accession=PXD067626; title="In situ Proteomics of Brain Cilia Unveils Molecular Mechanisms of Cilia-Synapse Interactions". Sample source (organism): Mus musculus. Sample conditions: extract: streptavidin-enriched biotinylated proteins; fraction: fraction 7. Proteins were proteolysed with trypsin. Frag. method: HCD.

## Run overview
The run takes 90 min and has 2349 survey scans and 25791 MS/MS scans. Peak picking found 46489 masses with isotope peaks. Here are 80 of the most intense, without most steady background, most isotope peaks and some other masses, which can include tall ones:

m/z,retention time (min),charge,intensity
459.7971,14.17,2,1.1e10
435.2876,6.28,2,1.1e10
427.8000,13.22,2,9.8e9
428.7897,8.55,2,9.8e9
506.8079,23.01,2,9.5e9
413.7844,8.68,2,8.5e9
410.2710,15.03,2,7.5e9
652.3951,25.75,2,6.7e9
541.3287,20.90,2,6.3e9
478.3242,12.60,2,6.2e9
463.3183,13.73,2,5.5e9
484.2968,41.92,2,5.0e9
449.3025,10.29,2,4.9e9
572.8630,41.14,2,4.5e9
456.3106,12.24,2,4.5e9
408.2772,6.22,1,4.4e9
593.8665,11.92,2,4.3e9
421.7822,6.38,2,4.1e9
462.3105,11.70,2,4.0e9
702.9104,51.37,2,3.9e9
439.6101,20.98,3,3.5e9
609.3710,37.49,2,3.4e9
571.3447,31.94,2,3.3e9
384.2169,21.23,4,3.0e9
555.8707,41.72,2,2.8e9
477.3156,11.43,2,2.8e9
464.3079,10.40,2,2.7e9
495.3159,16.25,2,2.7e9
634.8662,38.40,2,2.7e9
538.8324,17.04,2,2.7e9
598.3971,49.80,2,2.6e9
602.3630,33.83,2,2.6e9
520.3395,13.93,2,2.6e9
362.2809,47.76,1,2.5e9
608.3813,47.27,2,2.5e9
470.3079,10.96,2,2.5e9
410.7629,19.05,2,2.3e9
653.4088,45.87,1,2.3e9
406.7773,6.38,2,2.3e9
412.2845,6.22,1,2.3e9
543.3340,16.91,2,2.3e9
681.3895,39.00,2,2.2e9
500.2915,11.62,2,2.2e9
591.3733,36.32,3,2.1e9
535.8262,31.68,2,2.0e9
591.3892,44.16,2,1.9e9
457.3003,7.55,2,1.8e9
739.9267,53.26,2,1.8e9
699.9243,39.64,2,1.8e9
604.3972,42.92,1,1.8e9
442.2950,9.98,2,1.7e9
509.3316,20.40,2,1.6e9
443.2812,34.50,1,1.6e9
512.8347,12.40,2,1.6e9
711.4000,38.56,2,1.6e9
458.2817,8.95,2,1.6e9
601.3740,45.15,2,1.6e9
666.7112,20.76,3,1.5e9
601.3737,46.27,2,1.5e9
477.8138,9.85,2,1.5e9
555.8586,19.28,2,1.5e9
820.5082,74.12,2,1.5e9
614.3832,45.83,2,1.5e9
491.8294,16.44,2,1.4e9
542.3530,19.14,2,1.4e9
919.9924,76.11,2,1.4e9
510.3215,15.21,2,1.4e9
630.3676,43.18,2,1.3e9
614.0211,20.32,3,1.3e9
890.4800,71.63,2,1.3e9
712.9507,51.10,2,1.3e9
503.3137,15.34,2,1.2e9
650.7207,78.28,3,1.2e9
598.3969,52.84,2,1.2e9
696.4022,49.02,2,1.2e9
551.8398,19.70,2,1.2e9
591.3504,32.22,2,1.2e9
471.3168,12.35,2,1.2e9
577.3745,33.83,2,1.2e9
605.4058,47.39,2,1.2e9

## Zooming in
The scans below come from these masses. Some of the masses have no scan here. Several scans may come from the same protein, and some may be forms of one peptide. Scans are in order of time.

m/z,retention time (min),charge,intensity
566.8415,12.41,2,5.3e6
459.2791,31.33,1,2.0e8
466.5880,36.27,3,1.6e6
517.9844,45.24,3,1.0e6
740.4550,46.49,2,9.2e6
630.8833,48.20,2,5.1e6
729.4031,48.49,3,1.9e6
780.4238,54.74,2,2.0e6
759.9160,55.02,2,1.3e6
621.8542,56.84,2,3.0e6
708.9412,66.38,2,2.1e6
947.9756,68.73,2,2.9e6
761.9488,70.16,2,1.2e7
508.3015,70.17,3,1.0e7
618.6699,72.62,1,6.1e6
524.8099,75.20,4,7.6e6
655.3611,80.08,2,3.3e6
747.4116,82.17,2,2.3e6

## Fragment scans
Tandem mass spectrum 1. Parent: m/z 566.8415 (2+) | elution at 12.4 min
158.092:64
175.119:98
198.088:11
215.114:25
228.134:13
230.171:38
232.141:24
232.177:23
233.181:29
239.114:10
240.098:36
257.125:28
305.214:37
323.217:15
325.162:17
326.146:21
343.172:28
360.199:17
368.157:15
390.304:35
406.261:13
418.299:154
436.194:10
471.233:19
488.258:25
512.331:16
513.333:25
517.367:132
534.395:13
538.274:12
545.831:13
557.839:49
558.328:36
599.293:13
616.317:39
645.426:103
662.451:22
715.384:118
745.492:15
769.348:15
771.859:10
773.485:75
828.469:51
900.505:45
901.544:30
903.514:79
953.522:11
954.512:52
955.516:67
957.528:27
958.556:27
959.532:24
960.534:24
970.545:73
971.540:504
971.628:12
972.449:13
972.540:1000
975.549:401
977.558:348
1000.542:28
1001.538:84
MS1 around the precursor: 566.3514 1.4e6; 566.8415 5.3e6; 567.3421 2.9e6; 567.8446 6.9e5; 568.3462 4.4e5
Labelled peaks:
- y1 +R, 175.119
- y2 +G, 232.141
- y3 +Q, 360.199
- y4 +Q, 488.258
- y5 +Q, 616.317
- y6 +V, 715.384
- b1 +[TMTpro]-L, 418.299
- b2 +V, 517.367
- b3 +Q, 645.426
- b4 +Q, 773.485
- b5 +Q, 901.544
- b6 +G, 958.556
- y1-NH3, 158.092
- y2-NH3, 215.114
- y3-NH3, 343.172
- y4-NH3, 471.233
- y5-NH3, 599.293
- a1, 390.304
- a4, 745.492
- precursor-H2O(2+), 557.839
- precursor-NH3(2+), 558.328
- tag ion, 305.214
Candidates, best first:
1) [TMTpro]-LVQQQGR (confidence 0.99)

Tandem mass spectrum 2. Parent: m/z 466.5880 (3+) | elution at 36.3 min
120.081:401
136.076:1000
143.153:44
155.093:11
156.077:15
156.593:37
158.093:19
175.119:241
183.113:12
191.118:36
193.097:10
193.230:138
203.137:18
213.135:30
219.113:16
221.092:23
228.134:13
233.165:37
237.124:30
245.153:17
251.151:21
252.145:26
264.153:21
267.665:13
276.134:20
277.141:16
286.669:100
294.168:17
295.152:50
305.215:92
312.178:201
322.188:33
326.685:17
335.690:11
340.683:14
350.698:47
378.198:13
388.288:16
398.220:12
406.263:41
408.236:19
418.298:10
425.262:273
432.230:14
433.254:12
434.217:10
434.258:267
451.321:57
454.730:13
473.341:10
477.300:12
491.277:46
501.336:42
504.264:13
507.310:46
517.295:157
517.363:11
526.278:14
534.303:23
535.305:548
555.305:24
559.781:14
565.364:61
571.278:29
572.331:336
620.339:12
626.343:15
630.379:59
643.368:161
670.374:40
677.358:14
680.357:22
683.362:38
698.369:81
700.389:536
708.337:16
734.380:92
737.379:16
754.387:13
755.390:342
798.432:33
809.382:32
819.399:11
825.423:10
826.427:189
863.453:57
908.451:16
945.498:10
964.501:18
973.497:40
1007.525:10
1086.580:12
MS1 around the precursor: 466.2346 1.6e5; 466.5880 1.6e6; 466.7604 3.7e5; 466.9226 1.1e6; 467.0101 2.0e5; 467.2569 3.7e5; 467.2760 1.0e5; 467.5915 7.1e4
Labelled peaks:
- y1 +R, 175.119
- y2 +H, 312.178
- y2(2+), 156.593
- y3 +L, 425.262
- y3(2+), 213.135
- y4 +F, 572.331
- y4(2+), 286.669
- y5 +A, 643.368
- y5(2+), 322.188
- y6 +G, 700.389
- y6(2+), 350.698
- y7 +Y, 863.453
- y7(2+), 432.230
- y8 +T, 964.501
- b1 +[TMTpro]-E, 434.258
- b2 +T, 535.305
- b3 +Y, 698.369
- b4 +G, 755.390
- b5 +A, 826.427
- b6 +F, 973.497
- b7 +L, 1086.580
- y1-NH3, 158.093
- y2-H2O, 294.168
- y2-NH3, 295.152
- y3-NH3, 408.236
- y4-NH3, 555.305
- y5-NH3, 626.343
- y6-NH3, 683.362
- b2-H2O, 517.295
- b3-H2O, 680.357
- b4-H2O, 737.379
- a1, 406.263
- a2, 507.310
- a3, 670.374
- a5, 798.432
- a6, 945.498
- internal AF-CO, 191.118
- internal YG-CO, 193.097
- internal AF, 219.113
- internal YG, 221.092
- internal LH, 251.151
- internal GAF, 276.134
- internal FLH, 398.220
- F immonium, 120.081
- Y immonium, 136.076
- tag ion, 305.215
Candidates, best first:
1) [TMTpro]-ETYGAFLHR (confidence 0.99)

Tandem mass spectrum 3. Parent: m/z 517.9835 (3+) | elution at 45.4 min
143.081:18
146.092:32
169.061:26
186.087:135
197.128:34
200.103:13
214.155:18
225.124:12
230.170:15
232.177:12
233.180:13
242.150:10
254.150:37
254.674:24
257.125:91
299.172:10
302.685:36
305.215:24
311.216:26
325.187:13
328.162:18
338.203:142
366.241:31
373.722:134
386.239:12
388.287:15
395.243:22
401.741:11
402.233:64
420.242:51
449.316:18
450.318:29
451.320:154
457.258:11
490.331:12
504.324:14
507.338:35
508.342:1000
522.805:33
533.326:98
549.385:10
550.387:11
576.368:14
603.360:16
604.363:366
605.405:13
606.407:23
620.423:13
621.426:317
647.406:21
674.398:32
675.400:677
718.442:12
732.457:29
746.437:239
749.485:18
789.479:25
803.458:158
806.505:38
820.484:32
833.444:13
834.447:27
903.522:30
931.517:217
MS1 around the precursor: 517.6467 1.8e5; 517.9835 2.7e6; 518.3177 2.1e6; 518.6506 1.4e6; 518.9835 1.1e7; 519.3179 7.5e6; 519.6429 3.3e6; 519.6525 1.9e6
Labelled peaks:
- y1 +K[TMTpro], 451.320
- y2 +G, 508.342
- y2(2+), 254.674
- y3 +L, 621.426
- y3(2+), 311.216
- y4 +Q, 749.485
- y5 +G, 806.505
- b1 +[TMTpro]-D, 420.242
- b2 +L, 533.326
- b3 +A, 604.363
- b4 +A, 675.400
- b5 +A, 746.437
- b6 +G, 803.458
- b7 +Q, 931.517
- y2-H2O, 490.331
- y4-NH3, 732.457
- y5-NH3, 789.479
- y5-NH3(2+), 395.243
- a3, 576.368
- a4, 647.406
- a5, 718.442
- a7, 903.522
- internal AA, 143.081
- internal GQ, 186.087
- internal AAG, 200.103
- internal QL-CO, 214.155
- internal QL, 242.150
- internal AGQ, 257.125
- internal GQL, 299.172
- internal AAGQ, 328.162
- tag ion, 305.215
Candidates, best first:
1) [TMTpro]-DLAAAGQLGK[TMTpro] (confidence 0.99)

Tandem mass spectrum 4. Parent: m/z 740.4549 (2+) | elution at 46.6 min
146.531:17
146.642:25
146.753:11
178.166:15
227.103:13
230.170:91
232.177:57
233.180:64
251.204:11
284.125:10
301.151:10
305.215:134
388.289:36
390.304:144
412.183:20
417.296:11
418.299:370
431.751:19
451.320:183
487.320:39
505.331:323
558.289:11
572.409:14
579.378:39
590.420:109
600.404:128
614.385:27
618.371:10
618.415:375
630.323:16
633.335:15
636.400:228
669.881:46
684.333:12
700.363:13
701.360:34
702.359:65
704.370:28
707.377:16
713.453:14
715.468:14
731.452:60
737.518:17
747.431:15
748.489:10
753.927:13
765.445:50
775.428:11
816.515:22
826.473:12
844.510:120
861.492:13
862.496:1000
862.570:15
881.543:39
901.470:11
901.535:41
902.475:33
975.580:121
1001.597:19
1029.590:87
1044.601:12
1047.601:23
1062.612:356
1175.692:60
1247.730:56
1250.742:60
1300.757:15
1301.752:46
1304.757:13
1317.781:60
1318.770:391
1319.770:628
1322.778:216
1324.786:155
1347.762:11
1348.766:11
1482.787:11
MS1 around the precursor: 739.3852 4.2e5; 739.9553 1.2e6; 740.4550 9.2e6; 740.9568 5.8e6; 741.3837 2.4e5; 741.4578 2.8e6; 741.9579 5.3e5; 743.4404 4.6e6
Labelled peaks:
- y1 +K[TMTpro], 451.320
- y2 +Q, 579.378
- y3 +G, 636.400
- y4 +E, 765.445
- y5 +P, 862.496
- y5(2+), 431.751
- y6 +L, 975.580
- y7 +S, 1062.612
- b1 +[TMTpro]-I, 418.299
- b2 +S, 505.331
- b3 +L, 618.415
- b4 +P, 715.468
- b5 +E, 844.510
- b6 +G, 901.535
- b7 +Q, 1029.590
- y4-H2O, 747.431
- y7-H2O, 1044.601
- b2-H2O, 487.320
- b3-H2O, 600.404
- a1, 390.304
- a3, 590.420
- a5, 816.515
- a7, 1001.597
- precursor-H2O(2+), 731.452
- internal PE, 227.103
- internal PEG, 284.125
- internal PEGQ, 412.183
- tag ion, 305.215
Candidates, best first:
1) [TMTpro]-ISLPEGQK[TMTpro] (confidence 0.99)

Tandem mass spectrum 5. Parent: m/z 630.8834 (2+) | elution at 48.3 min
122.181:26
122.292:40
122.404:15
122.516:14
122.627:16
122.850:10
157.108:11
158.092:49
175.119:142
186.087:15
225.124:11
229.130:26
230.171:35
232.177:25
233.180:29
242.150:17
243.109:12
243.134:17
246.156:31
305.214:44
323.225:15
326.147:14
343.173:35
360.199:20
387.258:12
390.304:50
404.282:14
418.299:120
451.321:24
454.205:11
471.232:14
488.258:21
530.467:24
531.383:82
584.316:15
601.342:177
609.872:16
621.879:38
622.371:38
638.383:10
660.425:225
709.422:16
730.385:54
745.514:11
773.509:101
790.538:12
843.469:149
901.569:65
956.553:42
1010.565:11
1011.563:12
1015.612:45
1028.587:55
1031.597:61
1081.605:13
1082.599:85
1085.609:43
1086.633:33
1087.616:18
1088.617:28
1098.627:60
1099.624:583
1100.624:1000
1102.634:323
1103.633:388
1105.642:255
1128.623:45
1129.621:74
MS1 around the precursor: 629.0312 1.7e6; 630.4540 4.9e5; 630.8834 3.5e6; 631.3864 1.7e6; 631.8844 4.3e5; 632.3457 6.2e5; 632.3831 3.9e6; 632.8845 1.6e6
Labelled peaks:
- y1 +R, 175.119
- y2 +A, 246.156
- y3 +N, 360.199
- y4 +Q, 488.258
- y5 +L, 601.342
- y6 +E, 730.385
- y7 +L, 843.469
- b1 +[TMTpro]-L, 418.299
- b2 +L, 531.383
- b3 +E, 660.425
- b4 +L, 773.509
- b5 +Q, 901.569
- b6 +N, 1015.612
- y1-H2O, 157.108
- y1-NH3, 158.092
- y2-NH3, 229.130
- y3-NH3, 343.173
- y4-NH3, 471.232
- y5-NH3, 584.316
- a1, 390.304
- a4, 745.514
- precursor-H2O(2+), 621.879
- precursor-NH3(2+), 622.371
- tag ion, 305.214
Candidates, best first:
1) [TMTpro]-LLELQNAR (confidence 0.99)

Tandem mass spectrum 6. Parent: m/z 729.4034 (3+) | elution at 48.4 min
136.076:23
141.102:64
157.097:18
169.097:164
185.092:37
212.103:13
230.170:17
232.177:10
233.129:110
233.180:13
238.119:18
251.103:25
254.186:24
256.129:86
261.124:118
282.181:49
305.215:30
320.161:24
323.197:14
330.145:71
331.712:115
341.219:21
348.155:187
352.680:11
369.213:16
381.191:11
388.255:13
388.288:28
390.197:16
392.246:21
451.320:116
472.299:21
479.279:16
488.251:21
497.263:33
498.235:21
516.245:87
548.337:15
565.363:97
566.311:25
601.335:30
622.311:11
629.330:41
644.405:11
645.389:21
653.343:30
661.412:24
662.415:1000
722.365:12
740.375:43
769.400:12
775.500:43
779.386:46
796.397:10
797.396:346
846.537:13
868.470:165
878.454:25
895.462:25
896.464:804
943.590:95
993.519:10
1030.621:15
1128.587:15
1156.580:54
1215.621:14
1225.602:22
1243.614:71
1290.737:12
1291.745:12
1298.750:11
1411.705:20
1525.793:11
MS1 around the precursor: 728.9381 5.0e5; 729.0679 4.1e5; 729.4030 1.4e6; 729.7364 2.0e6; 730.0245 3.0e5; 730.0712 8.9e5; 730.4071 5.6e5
Labelled peaks:
- y1 +K[TMTpro], 451.320
- y2 +N, 565.363
- y3 +P, 662.415
- y3(2+), 331.712
- y4 +I, 775.500
- y4(2+), 388.255
- y5 +A, 846.537
- y6 +P, 943.590
- y6(2+), 472.299
- y7 +S, 1030.621
- y9 +PY, 1290.737
- b1 +[TMTpro]-S, 392.246
- b2 +S, 479.279
- b3 +S, 566.311
- b4 +S, 653.343
- b5 +S, 740.375
- b6 +G, 797.396
- b7 +V, 896.464
- b8 +P, 993.519
- b9 +Y, 1156.580
- b10 +S, 1243.614
- b12 +PA, 1411.705
- y2-NH3, 548.337
- y3-H2O, 644.405
- y3-NH3, 645.389
- y3-NH3(2+), 323.197
- b5-H2O, 722.365
- b6-H2O, 779.386
- b7-H2O, 878.454
- b10-H2O, 1225.602
- a6, 769.400
- a7, 868.470
- a9, 1128.587
- a10, 1215.621
- internal PA-CO, 141.102
- internal GV, 157.097
- internal PA, 169.097
- internal SP, 185.092
- internal PN, 212.103
- internal PY-CO, 233.129
- internal SPA-H2O, 238.119
- internal YS, 251.103
- internal SPA, 256.129
- internal PY, 261.124
- internal PAI, 282.181
- internal PYS-H2O, 330.145
- internal PYS, 348.155
- internal SPAI, 369.213
- internal PYSPA, 516.245
- internal PYSPAI, 629.330
- Y immonium, 136.076
- tag ion, 305.215
- y9 13C, 1291.745
Candidates, best first:
1) [TMTpro]-SSSSSGVPYSPAIPNK[TMTpro] (confidence 0.99)

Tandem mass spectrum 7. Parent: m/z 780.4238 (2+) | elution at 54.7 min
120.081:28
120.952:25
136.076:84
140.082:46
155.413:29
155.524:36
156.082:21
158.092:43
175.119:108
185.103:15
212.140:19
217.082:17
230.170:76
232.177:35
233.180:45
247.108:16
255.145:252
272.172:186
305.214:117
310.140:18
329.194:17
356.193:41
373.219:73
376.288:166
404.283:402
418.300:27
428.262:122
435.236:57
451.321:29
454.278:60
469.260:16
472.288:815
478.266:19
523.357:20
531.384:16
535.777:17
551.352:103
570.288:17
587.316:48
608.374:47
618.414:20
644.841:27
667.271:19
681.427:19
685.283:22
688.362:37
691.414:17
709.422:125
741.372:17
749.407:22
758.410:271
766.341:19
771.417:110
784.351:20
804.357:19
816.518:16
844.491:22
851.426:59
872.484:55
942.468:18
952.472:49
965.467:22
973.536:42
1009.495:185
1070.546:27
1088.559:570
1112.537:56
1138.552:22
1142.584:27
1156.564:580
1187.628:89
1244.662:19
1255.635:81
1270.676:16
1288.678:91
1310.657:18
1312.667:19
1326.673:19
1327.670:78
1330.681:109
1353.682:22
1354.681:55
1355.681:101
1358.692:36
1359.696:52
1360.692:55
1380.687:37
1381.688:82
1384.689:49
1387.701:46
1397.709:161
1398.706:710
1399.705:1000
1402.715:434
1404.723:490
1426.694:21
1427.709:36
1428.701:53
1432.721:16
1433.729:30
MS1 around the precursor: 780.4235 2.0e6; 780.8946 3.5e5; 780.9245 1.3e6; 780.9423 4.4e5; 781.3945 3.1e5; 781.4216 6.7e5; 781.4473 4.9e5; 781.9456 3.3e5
Labelled peaks:
- y1 +R, 175.119
- y2 +P, 272.172
- y3 +T, 373.219
- y4 +V, 472.288
- y5 +D, 587.316
- y6 +T, 688.362
- y7 +Y, 851.426
- y8 +T, 952.472
- y9 +G, 1009.495
- y10 +F, 1156.564
- b1 +[TMTpro]-V, 404.283
- b2 +F, 551.352
- b3 +G, 608.374
- b4 +T, 709.422
- b5 +Y, 872.484
- b6 +T, 973.536
- b7 +D, 1088.559
- b8 +V, 1187.628
- b9 +T, 1288.678
- y1-NH3, 158.092
- y2-NH3, 255.145
- y3-NH3, 356.193
- y4-H2O, 454.278
- y5-NH3, 570.288
- y10-H2O, 1138.552
- b4-H2O, 691.414
- b7-H2O, 1070.546
- b9-H2O, 1270.676
- a1, 376.288
- a2, 523.357
- a4, 681.427
- a5, 844.491
- precursor-H2O(2+), 771.417
- internal TD, 217.082
- F immonium, 120.081
- Y immonium, 136.076
- tag ion, 305.214
Candidates, best first:
1) [TMTpro]-VFGTYTDVTPR (confidence 0.99)

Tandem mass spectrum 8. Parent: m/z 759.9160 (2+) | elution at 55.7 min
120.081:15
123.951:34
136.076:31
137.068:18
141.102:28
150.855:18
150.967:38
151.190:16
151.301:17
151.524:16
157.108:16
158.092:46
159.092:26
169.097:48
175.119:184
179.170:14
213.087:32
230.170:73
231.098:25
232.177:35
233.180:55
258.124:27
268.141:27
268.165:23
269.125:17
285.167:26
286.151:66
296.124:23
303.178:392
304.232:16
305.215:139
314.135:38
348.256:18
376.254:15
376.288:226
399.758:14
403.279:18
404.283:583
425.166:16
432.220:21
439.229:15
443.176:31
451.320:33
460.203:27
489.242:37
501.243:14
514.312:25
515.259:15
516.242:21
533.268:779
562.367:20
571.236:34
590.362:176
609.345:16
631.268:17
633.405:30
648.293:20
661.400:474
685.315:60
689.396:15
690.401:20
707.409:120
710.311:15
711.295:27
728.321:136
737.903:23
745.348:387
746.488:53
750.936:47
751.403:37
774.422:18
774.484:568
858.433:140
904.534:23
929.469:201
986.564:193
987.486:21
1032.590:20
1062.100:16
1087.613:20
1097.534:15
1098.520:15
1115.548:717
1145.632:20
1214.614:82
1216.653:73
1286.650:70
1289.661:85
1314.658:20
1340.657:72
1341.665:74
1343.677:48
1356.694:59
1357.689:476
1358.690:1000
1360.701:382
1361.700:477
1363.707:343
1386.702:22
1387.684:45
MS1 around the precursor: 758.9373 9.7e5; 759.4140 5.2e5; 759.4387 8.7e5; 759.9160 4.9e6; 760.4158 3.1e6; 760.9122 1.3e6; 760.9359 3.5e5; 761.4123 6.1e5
Labelled peaks:
- y1 +R, 175.119
- y2 +Q, 303.178
- y3 +E, 432.220
- y4 +T, 533.268
- y5 +D, 648.293
- y6 +P, 745.348
- y7 +I, 858.433
- y8 +A, 929.469
- y9 +W, 1115.548
- b1 +[TMTpro]-V, 404.283
- b2 +W, 590.362
- b3 +A, 661.400
- b4 +I, 774.484
- b6 +PD, 986.564
- b7 +T, 1087.613
- b8 +E, 1216.653
- y1-H2O, 157.108
- y1-NH3, 158.092
- y2-H2O, 285.167
- y2-NH3, 286.151
- y4-H2O, 515.259
- y4-NH3, 516.242
- y5-NH3, 631.268
- y6-NH3, 728.321
- y9-H2O, 1097.534
- y9-NH3, 1098.520
- a1, 376.288
- a2, 562.367
- a3, 633.405
- a4, 746.488
- precursor-NH3(2+), 751.403
- internal PD, 213.087
- internal TE, 231.098
- internal WA, 258.124
- internal PDT-H2O, 296.124
- internal PDT, 314.135
- internal PDTE, 443.176
- internal PDTEQ, 571.236
- W immonium, 159.092
- tag ion, 305.215
Candidates, best first:
1) [TMTpro]-VWAIPDTEQR (confidence 0.99)

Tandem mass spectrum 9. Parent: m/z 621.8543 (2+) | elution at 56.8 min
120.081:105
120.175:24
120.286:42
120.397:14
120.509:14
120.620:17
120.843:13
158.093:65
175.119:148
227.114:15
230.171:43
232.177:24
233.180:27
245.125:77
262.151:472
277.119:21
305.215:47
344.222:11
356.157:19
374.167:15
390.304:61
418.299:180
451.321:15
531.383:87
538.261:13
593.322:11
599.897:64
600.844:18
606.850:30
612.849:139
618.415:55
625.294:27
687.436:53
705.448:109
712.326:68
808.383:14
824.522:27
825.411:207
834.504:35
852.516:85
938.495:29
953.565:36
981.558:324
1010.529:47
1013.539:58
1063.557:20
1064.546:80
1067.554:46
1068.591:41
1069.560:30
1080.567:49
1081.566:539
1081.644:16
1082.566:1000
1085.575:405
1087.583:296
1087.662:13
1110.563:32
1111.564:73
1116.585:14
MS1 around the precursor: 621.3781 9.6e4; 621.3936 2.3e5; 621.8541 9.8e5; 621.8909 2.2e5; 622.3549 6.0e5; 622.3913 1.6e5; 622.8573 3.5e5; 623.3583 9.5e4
Labelled peaks:
- y1 +R, 175.119
- y2 +S, 262.151
- y4 +FE, 538.261
- y5 +S, 625.294
- y6 +S, 712.326
- y7 +L, 825.411
- b1 +[TMTpro]-I, 418.299
- b2 +L, 531.383
- b3 +S, 618.415
- b4 +S, 705.448
- b5 +F, 852.516
- b6 +E, 981.558
- b7 +S, 1068.591
- y1-NH3, 158.093
- y2-NH3, 245.125
- y3-NH3, 374.167
- y7-NH3, 808.383
- b4-H2O, 687.436
- b5-H2O, 834.504
- a1, 390.304
- a5, 824.522
- a6, 953.565
- precursor-H2O(2+), 612.849
- internal FE, 277.119
- F immonium, 120.081
- tag ion, 305.215
Candidates, best first:
1) [TMTpro]-ILSSFESR (confidence 0.99)

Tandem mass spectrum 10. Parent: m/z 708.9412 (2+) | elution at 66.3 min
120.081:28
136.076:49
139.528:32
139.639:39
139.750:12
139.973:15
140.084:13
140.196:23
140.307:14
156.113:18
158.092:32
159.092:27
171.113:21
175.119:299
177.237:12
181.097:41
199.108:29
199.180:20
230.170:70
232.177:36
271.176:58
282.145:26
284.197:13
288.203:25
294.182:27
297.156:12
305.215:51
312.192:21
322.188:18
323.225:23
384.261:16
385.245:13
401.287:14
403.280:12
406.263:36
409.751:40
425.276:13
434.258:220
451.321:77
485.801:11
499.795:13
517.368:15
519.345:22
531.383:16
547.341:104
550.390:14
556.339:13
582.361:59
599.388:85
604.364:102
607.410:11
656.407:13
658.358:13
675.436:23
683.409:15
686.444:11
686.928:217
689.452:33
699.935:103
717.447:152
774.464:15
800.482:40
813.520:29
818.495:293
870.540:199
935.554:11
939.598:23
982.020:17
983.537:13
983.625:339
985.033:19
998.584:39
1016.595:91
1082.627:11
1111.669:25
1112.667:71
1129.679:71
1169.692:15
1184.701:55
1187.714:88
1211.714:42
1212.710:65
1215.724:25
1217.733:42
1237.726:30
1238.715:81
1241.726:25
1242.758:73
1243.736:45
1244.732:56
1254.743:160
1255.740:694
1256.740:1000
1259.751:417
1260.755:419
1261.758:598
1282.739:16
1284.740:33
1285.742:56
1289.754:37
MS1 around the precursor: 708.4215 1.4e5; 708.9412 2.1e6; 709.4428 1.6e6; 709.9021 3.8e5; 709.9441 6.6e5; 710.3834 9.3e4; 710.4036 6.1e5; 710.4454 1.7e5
Labelled peaks:
- y1 +R, 175.119
- y2 +I, 288.203
- y3 +I, 401.287
- y5 +PT, 599.388
- y7 +IT, 813.520
- y8 +G, 870.540
- y9 +L, 983.625
- b1 +[TMTpro]-E, 434.258
- b2 +L, 547.341
- b3 +G, 604.364
- b4 +I, 717.447
- b5 +T, 818.495
- b7 +PT, 1016.595
- b8 +I, 1129.679
- b9 +I, 1242.758
- y1-NH3, 158.092
- y2-NH3, 271.176
- y3-NH3, 384.261
- y5-NH3, 582.361
- y6-NH3, 683.409
- b5-H2O, 800.482
- b7-H2O, 998.584
- b8-H2O, 1111.669
- a1, 406.263
- a2, 519.345
- a4, 689.452
- precursor-H2O(2+), 699.935
- internal LGI, 284.197
- internal ITP-H2O, 294.182
- internal ITP, 312.192
- internal LGIT, 385.245
- internal PTII, 425.276
- tag ion, 305.215
Candidates, best first:
1) [TMTpro]-ELGITPTIIR (confidence 0.99)

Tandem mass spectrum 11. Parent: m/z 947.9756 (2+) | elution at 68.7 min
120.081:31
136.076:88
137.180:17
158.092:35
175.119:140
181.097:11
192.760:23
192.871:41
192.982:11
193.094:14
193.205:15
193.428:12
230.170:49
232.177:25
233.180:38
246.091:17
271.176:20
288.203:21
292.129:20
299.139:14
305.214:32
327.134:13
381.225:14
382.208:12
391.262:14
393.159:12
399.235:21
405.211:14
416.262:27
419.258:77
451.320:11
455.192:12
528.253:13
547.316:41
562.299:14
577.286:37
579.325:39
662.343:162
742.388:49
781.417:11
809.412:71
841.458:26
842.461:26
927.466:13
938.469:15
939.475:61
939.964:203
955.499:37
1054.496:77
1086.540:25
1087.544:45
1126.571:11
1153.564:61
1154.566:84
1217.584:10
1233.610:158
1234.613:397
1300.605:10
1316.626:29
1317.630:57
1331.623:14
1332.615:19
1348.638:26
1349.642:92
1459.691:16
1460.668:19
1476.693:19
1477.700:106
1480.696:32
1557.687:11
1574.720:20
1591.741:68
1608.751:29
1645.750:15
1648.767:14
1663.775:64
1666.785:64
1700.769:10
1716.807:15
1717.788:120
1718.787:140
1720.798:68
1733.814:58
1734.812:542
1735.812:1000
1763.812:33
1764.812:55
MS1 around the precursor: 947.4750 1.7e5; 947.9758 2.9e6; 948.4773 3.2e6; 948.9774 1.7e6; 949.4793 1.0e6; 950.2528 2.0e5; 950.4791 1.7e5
Labelled peaks:
- y1 +R, 175.119
- y2 +I, 288.203
- y3 +Q, 416.262
- y4 +Y, 579.325
- y5 +Y, 742.388
- y6 +V, 841.458
- y7 +N, 955.499
- y8 +M, 1086.540
- y9 +F, 1233.610
- y10 +D, 1348.638
- y11 +Q, 1476.693
- b1 +[TMTpro]-N, 419.258
- b2 +Q, 547.316
- b3 +D, 662.343
- b4 +F, 809.412
- b6 +MN, 1054.496
- b7 +V, 1153.564
- b8 +Y, 1316.626
- y1-NH3, 158.092
- y2-NH3, 271.176
- y3-NH3, 399.235
- y4-NH3, 562.299
- y7-NH3, 938.469
- a1, 391.262
- a4, 781.417
- internal FMN, 393.159
- internal YQI, 405.211
- internal YYQ, 455.192
- F immonium, 120.081
- Y immonium, 136.076
- tag ion, 305.214
- y6 13C, 842.461
- b7 13C, 1154.566
Candidates, best first:
1) [TMTpro]-NQDFMNVYYQIR (confidence 0.99)

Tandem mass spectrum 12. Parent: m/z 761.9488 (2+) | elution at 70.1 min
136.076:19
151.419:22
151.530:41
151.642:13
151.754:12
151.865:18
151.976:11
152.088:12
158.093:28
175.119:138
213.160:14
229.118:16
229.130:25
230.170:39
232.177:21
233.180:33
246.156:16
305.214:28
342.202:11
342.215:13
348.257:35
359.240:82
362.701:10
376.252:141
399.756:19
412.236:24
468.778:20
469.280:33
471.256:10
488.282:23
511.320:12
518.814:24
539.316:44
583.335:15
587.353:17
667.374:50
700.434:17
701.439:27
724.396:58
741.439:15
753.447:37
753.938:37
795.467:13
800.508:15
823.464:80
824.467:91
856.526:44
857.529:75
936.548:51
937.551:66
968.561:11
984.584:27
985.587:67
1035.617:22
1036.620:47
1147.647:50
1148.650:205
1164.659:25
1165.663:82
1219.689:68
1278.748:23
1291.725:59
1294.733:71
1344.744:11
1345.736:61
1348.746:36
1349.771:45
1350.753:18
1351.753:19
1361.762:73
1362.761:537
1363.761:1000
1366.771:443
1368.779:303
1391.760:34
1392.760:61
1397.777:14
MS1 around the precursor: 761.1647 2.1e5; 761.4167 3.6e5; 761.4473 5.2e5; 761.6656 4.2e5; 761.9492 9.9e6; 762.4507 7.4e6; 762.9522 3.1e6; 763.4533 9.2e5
Labelled peaks:
- y1 +R, 175.119
- y2 +A, 246.156
- y3 +L, 359.240
- y4 +E, 488.282
- y5 +V, 587.353
- y6 +L, 700.434
- y8 +GV, 856.526
- y9 +Q, 984.584
- y10 +Y, 1147.647
- b1 +[TMTpro]-A, 376.252
- b2 +Y, 539.316
- b3 +Q, 667.374
- b4 +G, 724.396
- b5 +V, 823.464
- b6 +L, 936.548
- b7 +V, 1035.617
- b8 +E, 1164.659
- y1-NH3, 158.093
- y2-NH3, 229.130
- y3-NH3, 342.215
- y4-NH3, 471.256
- a1, 348.257
- a2, 511.320
- a5, 795.467
- internal LVE, 342.202
- Y immonium, 136.076
- tag ion, 305.214
Candidates, best first:
1) [TMTpro]-AYQGVLVELAR (confidence 0.99)

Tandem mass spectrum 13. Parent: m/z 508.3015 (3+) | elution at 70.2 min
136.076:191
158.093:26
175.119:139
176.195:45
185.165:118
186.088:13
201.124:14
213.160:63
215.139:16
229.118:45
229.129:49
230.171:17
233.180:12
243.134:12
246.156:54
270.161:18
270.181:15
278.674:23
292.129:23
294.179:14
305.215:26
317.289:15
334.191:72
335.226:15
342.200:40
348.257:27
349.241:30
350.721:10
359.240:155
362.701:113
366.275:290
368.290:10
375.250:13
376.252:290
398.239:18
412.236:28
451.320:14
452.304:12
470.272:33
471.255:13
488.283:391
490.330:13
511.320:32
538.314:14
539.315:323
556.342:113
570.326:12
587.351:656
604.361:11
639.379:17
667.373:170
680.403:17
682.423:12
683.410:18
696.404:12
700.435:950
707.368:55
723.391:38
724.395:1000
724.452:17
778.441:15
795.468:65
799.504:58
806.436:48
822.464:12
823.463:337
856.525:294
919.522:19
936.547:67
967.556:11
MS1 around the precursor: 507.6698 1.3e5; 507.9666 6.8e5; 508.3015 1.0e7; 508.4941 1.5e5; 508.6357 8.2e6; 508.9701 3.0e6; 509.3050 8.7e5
Same neutral mass as scan 12, at another charge and at about the same time. Shared peaks include that scan's b6, y1, y2, y3, y4, y5, y6 and y8.
Labelled peaks:
- y1 +R, 175.119
- y2 +A, 246.156
- y3 +L, 359.240
- y4 +E, 488.283
- y5 +V, 587.351
- y5(2+), 294.179
- y6 +L, 700.435
- y6(2+), 350.721
- y7 +V, 799.504
- y8 +G, 856.525
- b1 +[TMTpro]-A, 376.252
- b2 +Y, 539.315
- b3 +Q, 667.373
- b4 +G, 724.395
- b5 +V, 823.463
- b6 +L, 936.547
- y1-NH3, 158.093
- y2-NH3, 229.129
- y4-H2O, 470.272
- y4-NH3, 471.255
- y5-NH3, 570.326
- y6-H2O, 682.423
- y6-NH3, 683.410
- y9-NH3, 967.556
- b4-NH3, 707.368
- b5-NH3, 806.436
- b6-NH3, 919.522
- a1, 348.257
- a2, 511.320
- a3, 639.379
- a4, 696.404
- a5, 795.468
- internal VL-CO, 185.165
- internal QG, 186.088
- internal VE-CO, 201.124
- internal VL, 213.160
- internal EL-CO, 215.139
- internal VE, 229.118
- internal EL, 243.134
- internal GVL, 270.181
- internal YQ, 292.129
- internal LVE, 342.200
- internal QGVL, 398.239
- Y immonium, 136.076
- tag ion, 305.215
Candidates, best first:
1) [TMTpro]-AYQGVLVELAR (confidence 0.99)

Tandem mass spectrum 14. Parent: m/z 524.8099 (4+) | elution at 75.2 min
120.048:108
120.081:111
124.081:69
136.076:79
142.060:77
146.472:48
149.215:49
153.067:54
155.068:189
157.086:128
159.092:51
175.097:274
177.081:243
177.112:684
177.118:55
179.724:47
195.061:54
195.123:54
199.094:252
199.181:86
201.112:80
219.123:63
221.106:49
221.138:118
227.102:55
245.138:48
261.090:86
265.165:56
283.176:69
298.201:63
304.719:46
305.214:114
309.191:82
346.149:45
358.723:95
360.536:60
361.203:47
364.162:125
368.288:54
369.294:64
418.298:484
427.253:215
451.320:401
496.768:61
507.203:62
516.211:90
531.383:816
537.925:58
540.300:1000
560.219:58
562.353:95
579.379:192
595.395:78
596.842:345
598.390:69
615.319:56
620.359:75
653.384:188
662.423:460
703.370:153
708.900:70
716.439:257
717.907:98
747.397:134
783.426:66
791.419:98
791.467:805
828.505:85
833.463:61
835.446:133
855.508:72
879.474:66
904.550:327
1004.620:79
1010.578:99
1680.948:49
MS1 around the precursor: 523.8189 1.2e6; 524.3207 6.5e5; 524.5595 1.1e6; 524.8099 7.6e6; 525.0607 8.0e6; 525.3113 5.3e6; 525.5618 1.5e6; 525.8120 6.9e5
Labelled peaks:
- y1 +K[TMTpro], 451.320
- y2 +Q, 579.379
- y3 +H, 716.439
- y3(2+), 358.723
- y4(2+) +H, 427.253
- y6(2+) +PE, 540.300
- y6(3+), 360.536
- y7(2+) +I, 596.842
- y8(2+) +I, 653.384
- y9(2+) +E, 717.907
- y10(2+) +M, 783.426
- b1 +[TMTpro]-L, 418.298
- b2 +L, 531.383
- b3 +M, 662.423
- b4 +E, 791.467
- b5 +I, 904.550
- y2-NH3, 562.353
- y9-H2O(2+), 708.900
- internal PE, 227.102
- internal ME, 261.090
- internal PEH-H2O, 346.149
- internal PEH, 364.162
- tag ion, 305.214
Candidates, best first:
1) [TMTpro]-LLMEIIPEHHQK[TMTpro] (confidence 0.99)

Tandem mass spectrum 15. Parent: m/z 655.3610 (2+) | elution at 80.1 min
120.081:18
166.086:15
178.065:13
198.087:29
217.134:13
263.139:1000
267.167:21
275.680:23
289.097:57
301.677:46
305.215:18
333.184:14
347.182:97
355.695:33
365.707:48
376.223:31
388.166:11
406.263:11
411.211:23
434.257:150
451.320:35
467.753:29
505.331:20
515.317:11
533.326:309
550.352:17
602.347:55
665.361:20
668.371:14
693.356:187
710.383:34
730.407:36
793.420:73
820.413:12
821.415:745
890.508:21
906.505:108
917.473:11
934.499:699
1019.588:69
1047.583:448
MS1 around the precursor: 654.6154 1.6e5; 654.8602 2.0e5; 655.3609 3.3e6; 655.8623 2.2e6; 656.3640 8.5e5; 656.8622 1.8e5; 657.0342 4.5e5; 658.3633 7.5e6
Labelled peaks:
- y1 +F, 166.086
- y2 +P, 263.139
- y3 +L, 376.223
- b1 +[TMTpro]-E, 434.257
- b2 +V, 533.326
- b3 +C[Carbamidomethyl], 693.356
- b4 +Q, 821.415
- b5 +L, 934.499
- b6 +L, 1047.583
- b2-H2O, 515.317
- b5-NH3, 917.473
- a1, 406.263
- a2, 505.331
- a3, 665.361
- a4, 793.420
- a5, 906.505
- a6, 1019.588
- internal C[Carbamidomethyl]Q, 289.097
- internal VC[Carbamidomethyl]Q, 388.166
- F immonium, 120.081
- tag ion, 305.215
Candidates, best first:
1) [TMTpro]-EVC[Carbamidomethyl]QLLPF (confidence 0.99)

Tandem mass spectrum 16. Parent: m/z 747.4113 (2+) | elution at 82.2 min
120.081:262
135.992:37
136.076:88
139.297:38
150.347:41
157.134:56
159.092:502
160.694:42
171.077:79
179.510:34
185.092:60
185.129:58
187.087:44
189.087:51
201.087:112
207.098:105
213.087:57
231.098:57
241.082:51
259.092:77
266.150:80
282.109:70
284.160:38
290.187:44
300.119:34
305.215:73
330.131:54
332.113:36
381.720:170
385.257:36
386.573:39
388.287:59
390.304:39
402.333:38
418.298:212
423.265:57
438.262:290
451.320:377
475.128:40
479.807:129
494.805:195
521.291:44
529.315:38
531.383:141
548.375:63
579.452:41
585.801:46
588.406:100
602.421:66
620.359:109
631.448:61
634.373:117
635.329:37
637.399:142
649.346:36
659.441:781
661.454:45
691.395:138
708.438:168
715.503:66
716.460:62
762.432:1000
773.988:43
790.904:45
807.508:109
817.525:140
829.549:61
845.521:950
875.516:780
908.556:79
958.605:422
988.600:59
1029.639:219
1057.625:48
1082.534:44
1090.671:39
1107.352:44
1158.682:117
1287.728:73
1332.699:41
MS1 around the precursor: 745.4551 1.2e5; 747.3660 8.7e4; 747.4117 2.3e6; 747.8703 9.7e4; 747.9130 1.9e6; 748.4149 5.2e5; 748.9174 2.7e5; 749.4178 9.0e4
Labelled peaks:
- y2 +TS, 207.098
- b1 +[TMTpro]-I, 418.298
- b2 +L, 531.383
- b3 +G, 588.406
- b4 +A, 659.441
- b5 +W, 845.521
- b6 +L, 958.605
- b7 +A, 1029.639
- b8 +E, 1158.682
- b9 +E, 1287.728
- y2-H2O, 189.087
- a1, 390.304
- a4, 631.448
- a5, 817.525
- internal AEE, 330.131
- W immonium, 159.092
- tag ion, 305.215
Candidates, best first:
1) [TMTpro]-ILGAWLAEETS (confidence 0.99)

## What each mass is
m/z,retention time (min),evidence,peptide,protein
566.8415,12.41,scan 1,[TMTpro]-LVQQQGR,Ncdn
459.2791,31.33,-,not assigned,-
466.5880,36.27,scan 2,[TMTpro]-ETYGAFLHR,Exoc7
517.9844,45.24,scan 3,[TMTpro]-DLAAAGQLGK[TMTpro],Ncdn
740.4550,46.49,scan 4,[TMTpro]-ISLPEGQK[TMTpro],Tars2
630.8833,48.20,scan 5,[TMTpro]-LLELQNAR,Tars2
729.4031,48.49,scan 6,[TMTpro]-SSSSSGVPYSPAIPNK[TMTpro],Exoc7
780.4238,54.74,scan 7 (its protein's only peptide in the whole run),[TMTpro]-VFGTYTDVTPR,Stard7 (rests on one peptide)
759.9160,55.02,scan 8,[TMTpro]-VWAIPDTEQR,Exoc7
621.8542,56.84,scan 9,[TMTpro]-ILSSFESR,Exoc7
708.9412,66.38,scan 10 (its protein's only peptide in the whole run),[TMTpro]-ELGITPTIIR,Npepl1 (rests on one peptide)
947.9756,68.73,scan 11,[TMTpro]-NQDFMNVYYQIR,Exoc7
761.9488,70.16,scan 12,[TMTpro]-AYQGVLVELAR,Ncdn
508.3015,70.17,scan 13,[TMTpro]-AYQGVLVELAR,Ncdn
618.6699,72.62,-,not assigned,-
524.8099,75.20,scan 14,[TMTpro]-LLMEIIPEHHQK[TMTpro],Exoc7
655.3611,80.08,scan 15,[TMTpro]-EVC[Carbamidomethyl]QLLPF,Ncdn
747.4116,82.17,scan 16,[TMTpro]-ILGAWLAEETS,Ncdn

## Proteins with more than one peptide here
- Scans 1, 3, 12, 13, 15 and 16: 5 peptides of Neurochondrin (Ncdn, Q9Z0E0). These scans cover residues 5-14, 398-408, 413-420, 556-562 and 686-696 of its 729 residues.
- Scans 2, 6, 8, 9, 11 and 14: 6 peptides of Exocyst complex component 7 (Exoc7, O35250). These scans cover residues 45-52, 212-223, 241-256, 330-341, 634-643 and 656-664 of its 697 residues.
- Scans 4 and 5: 2 peptides of Threonine--tRNA ligase, mitochondrial (Tars2, Q3UQ84). These scans cover residues 68-75 and 708-715 of its 723 residues.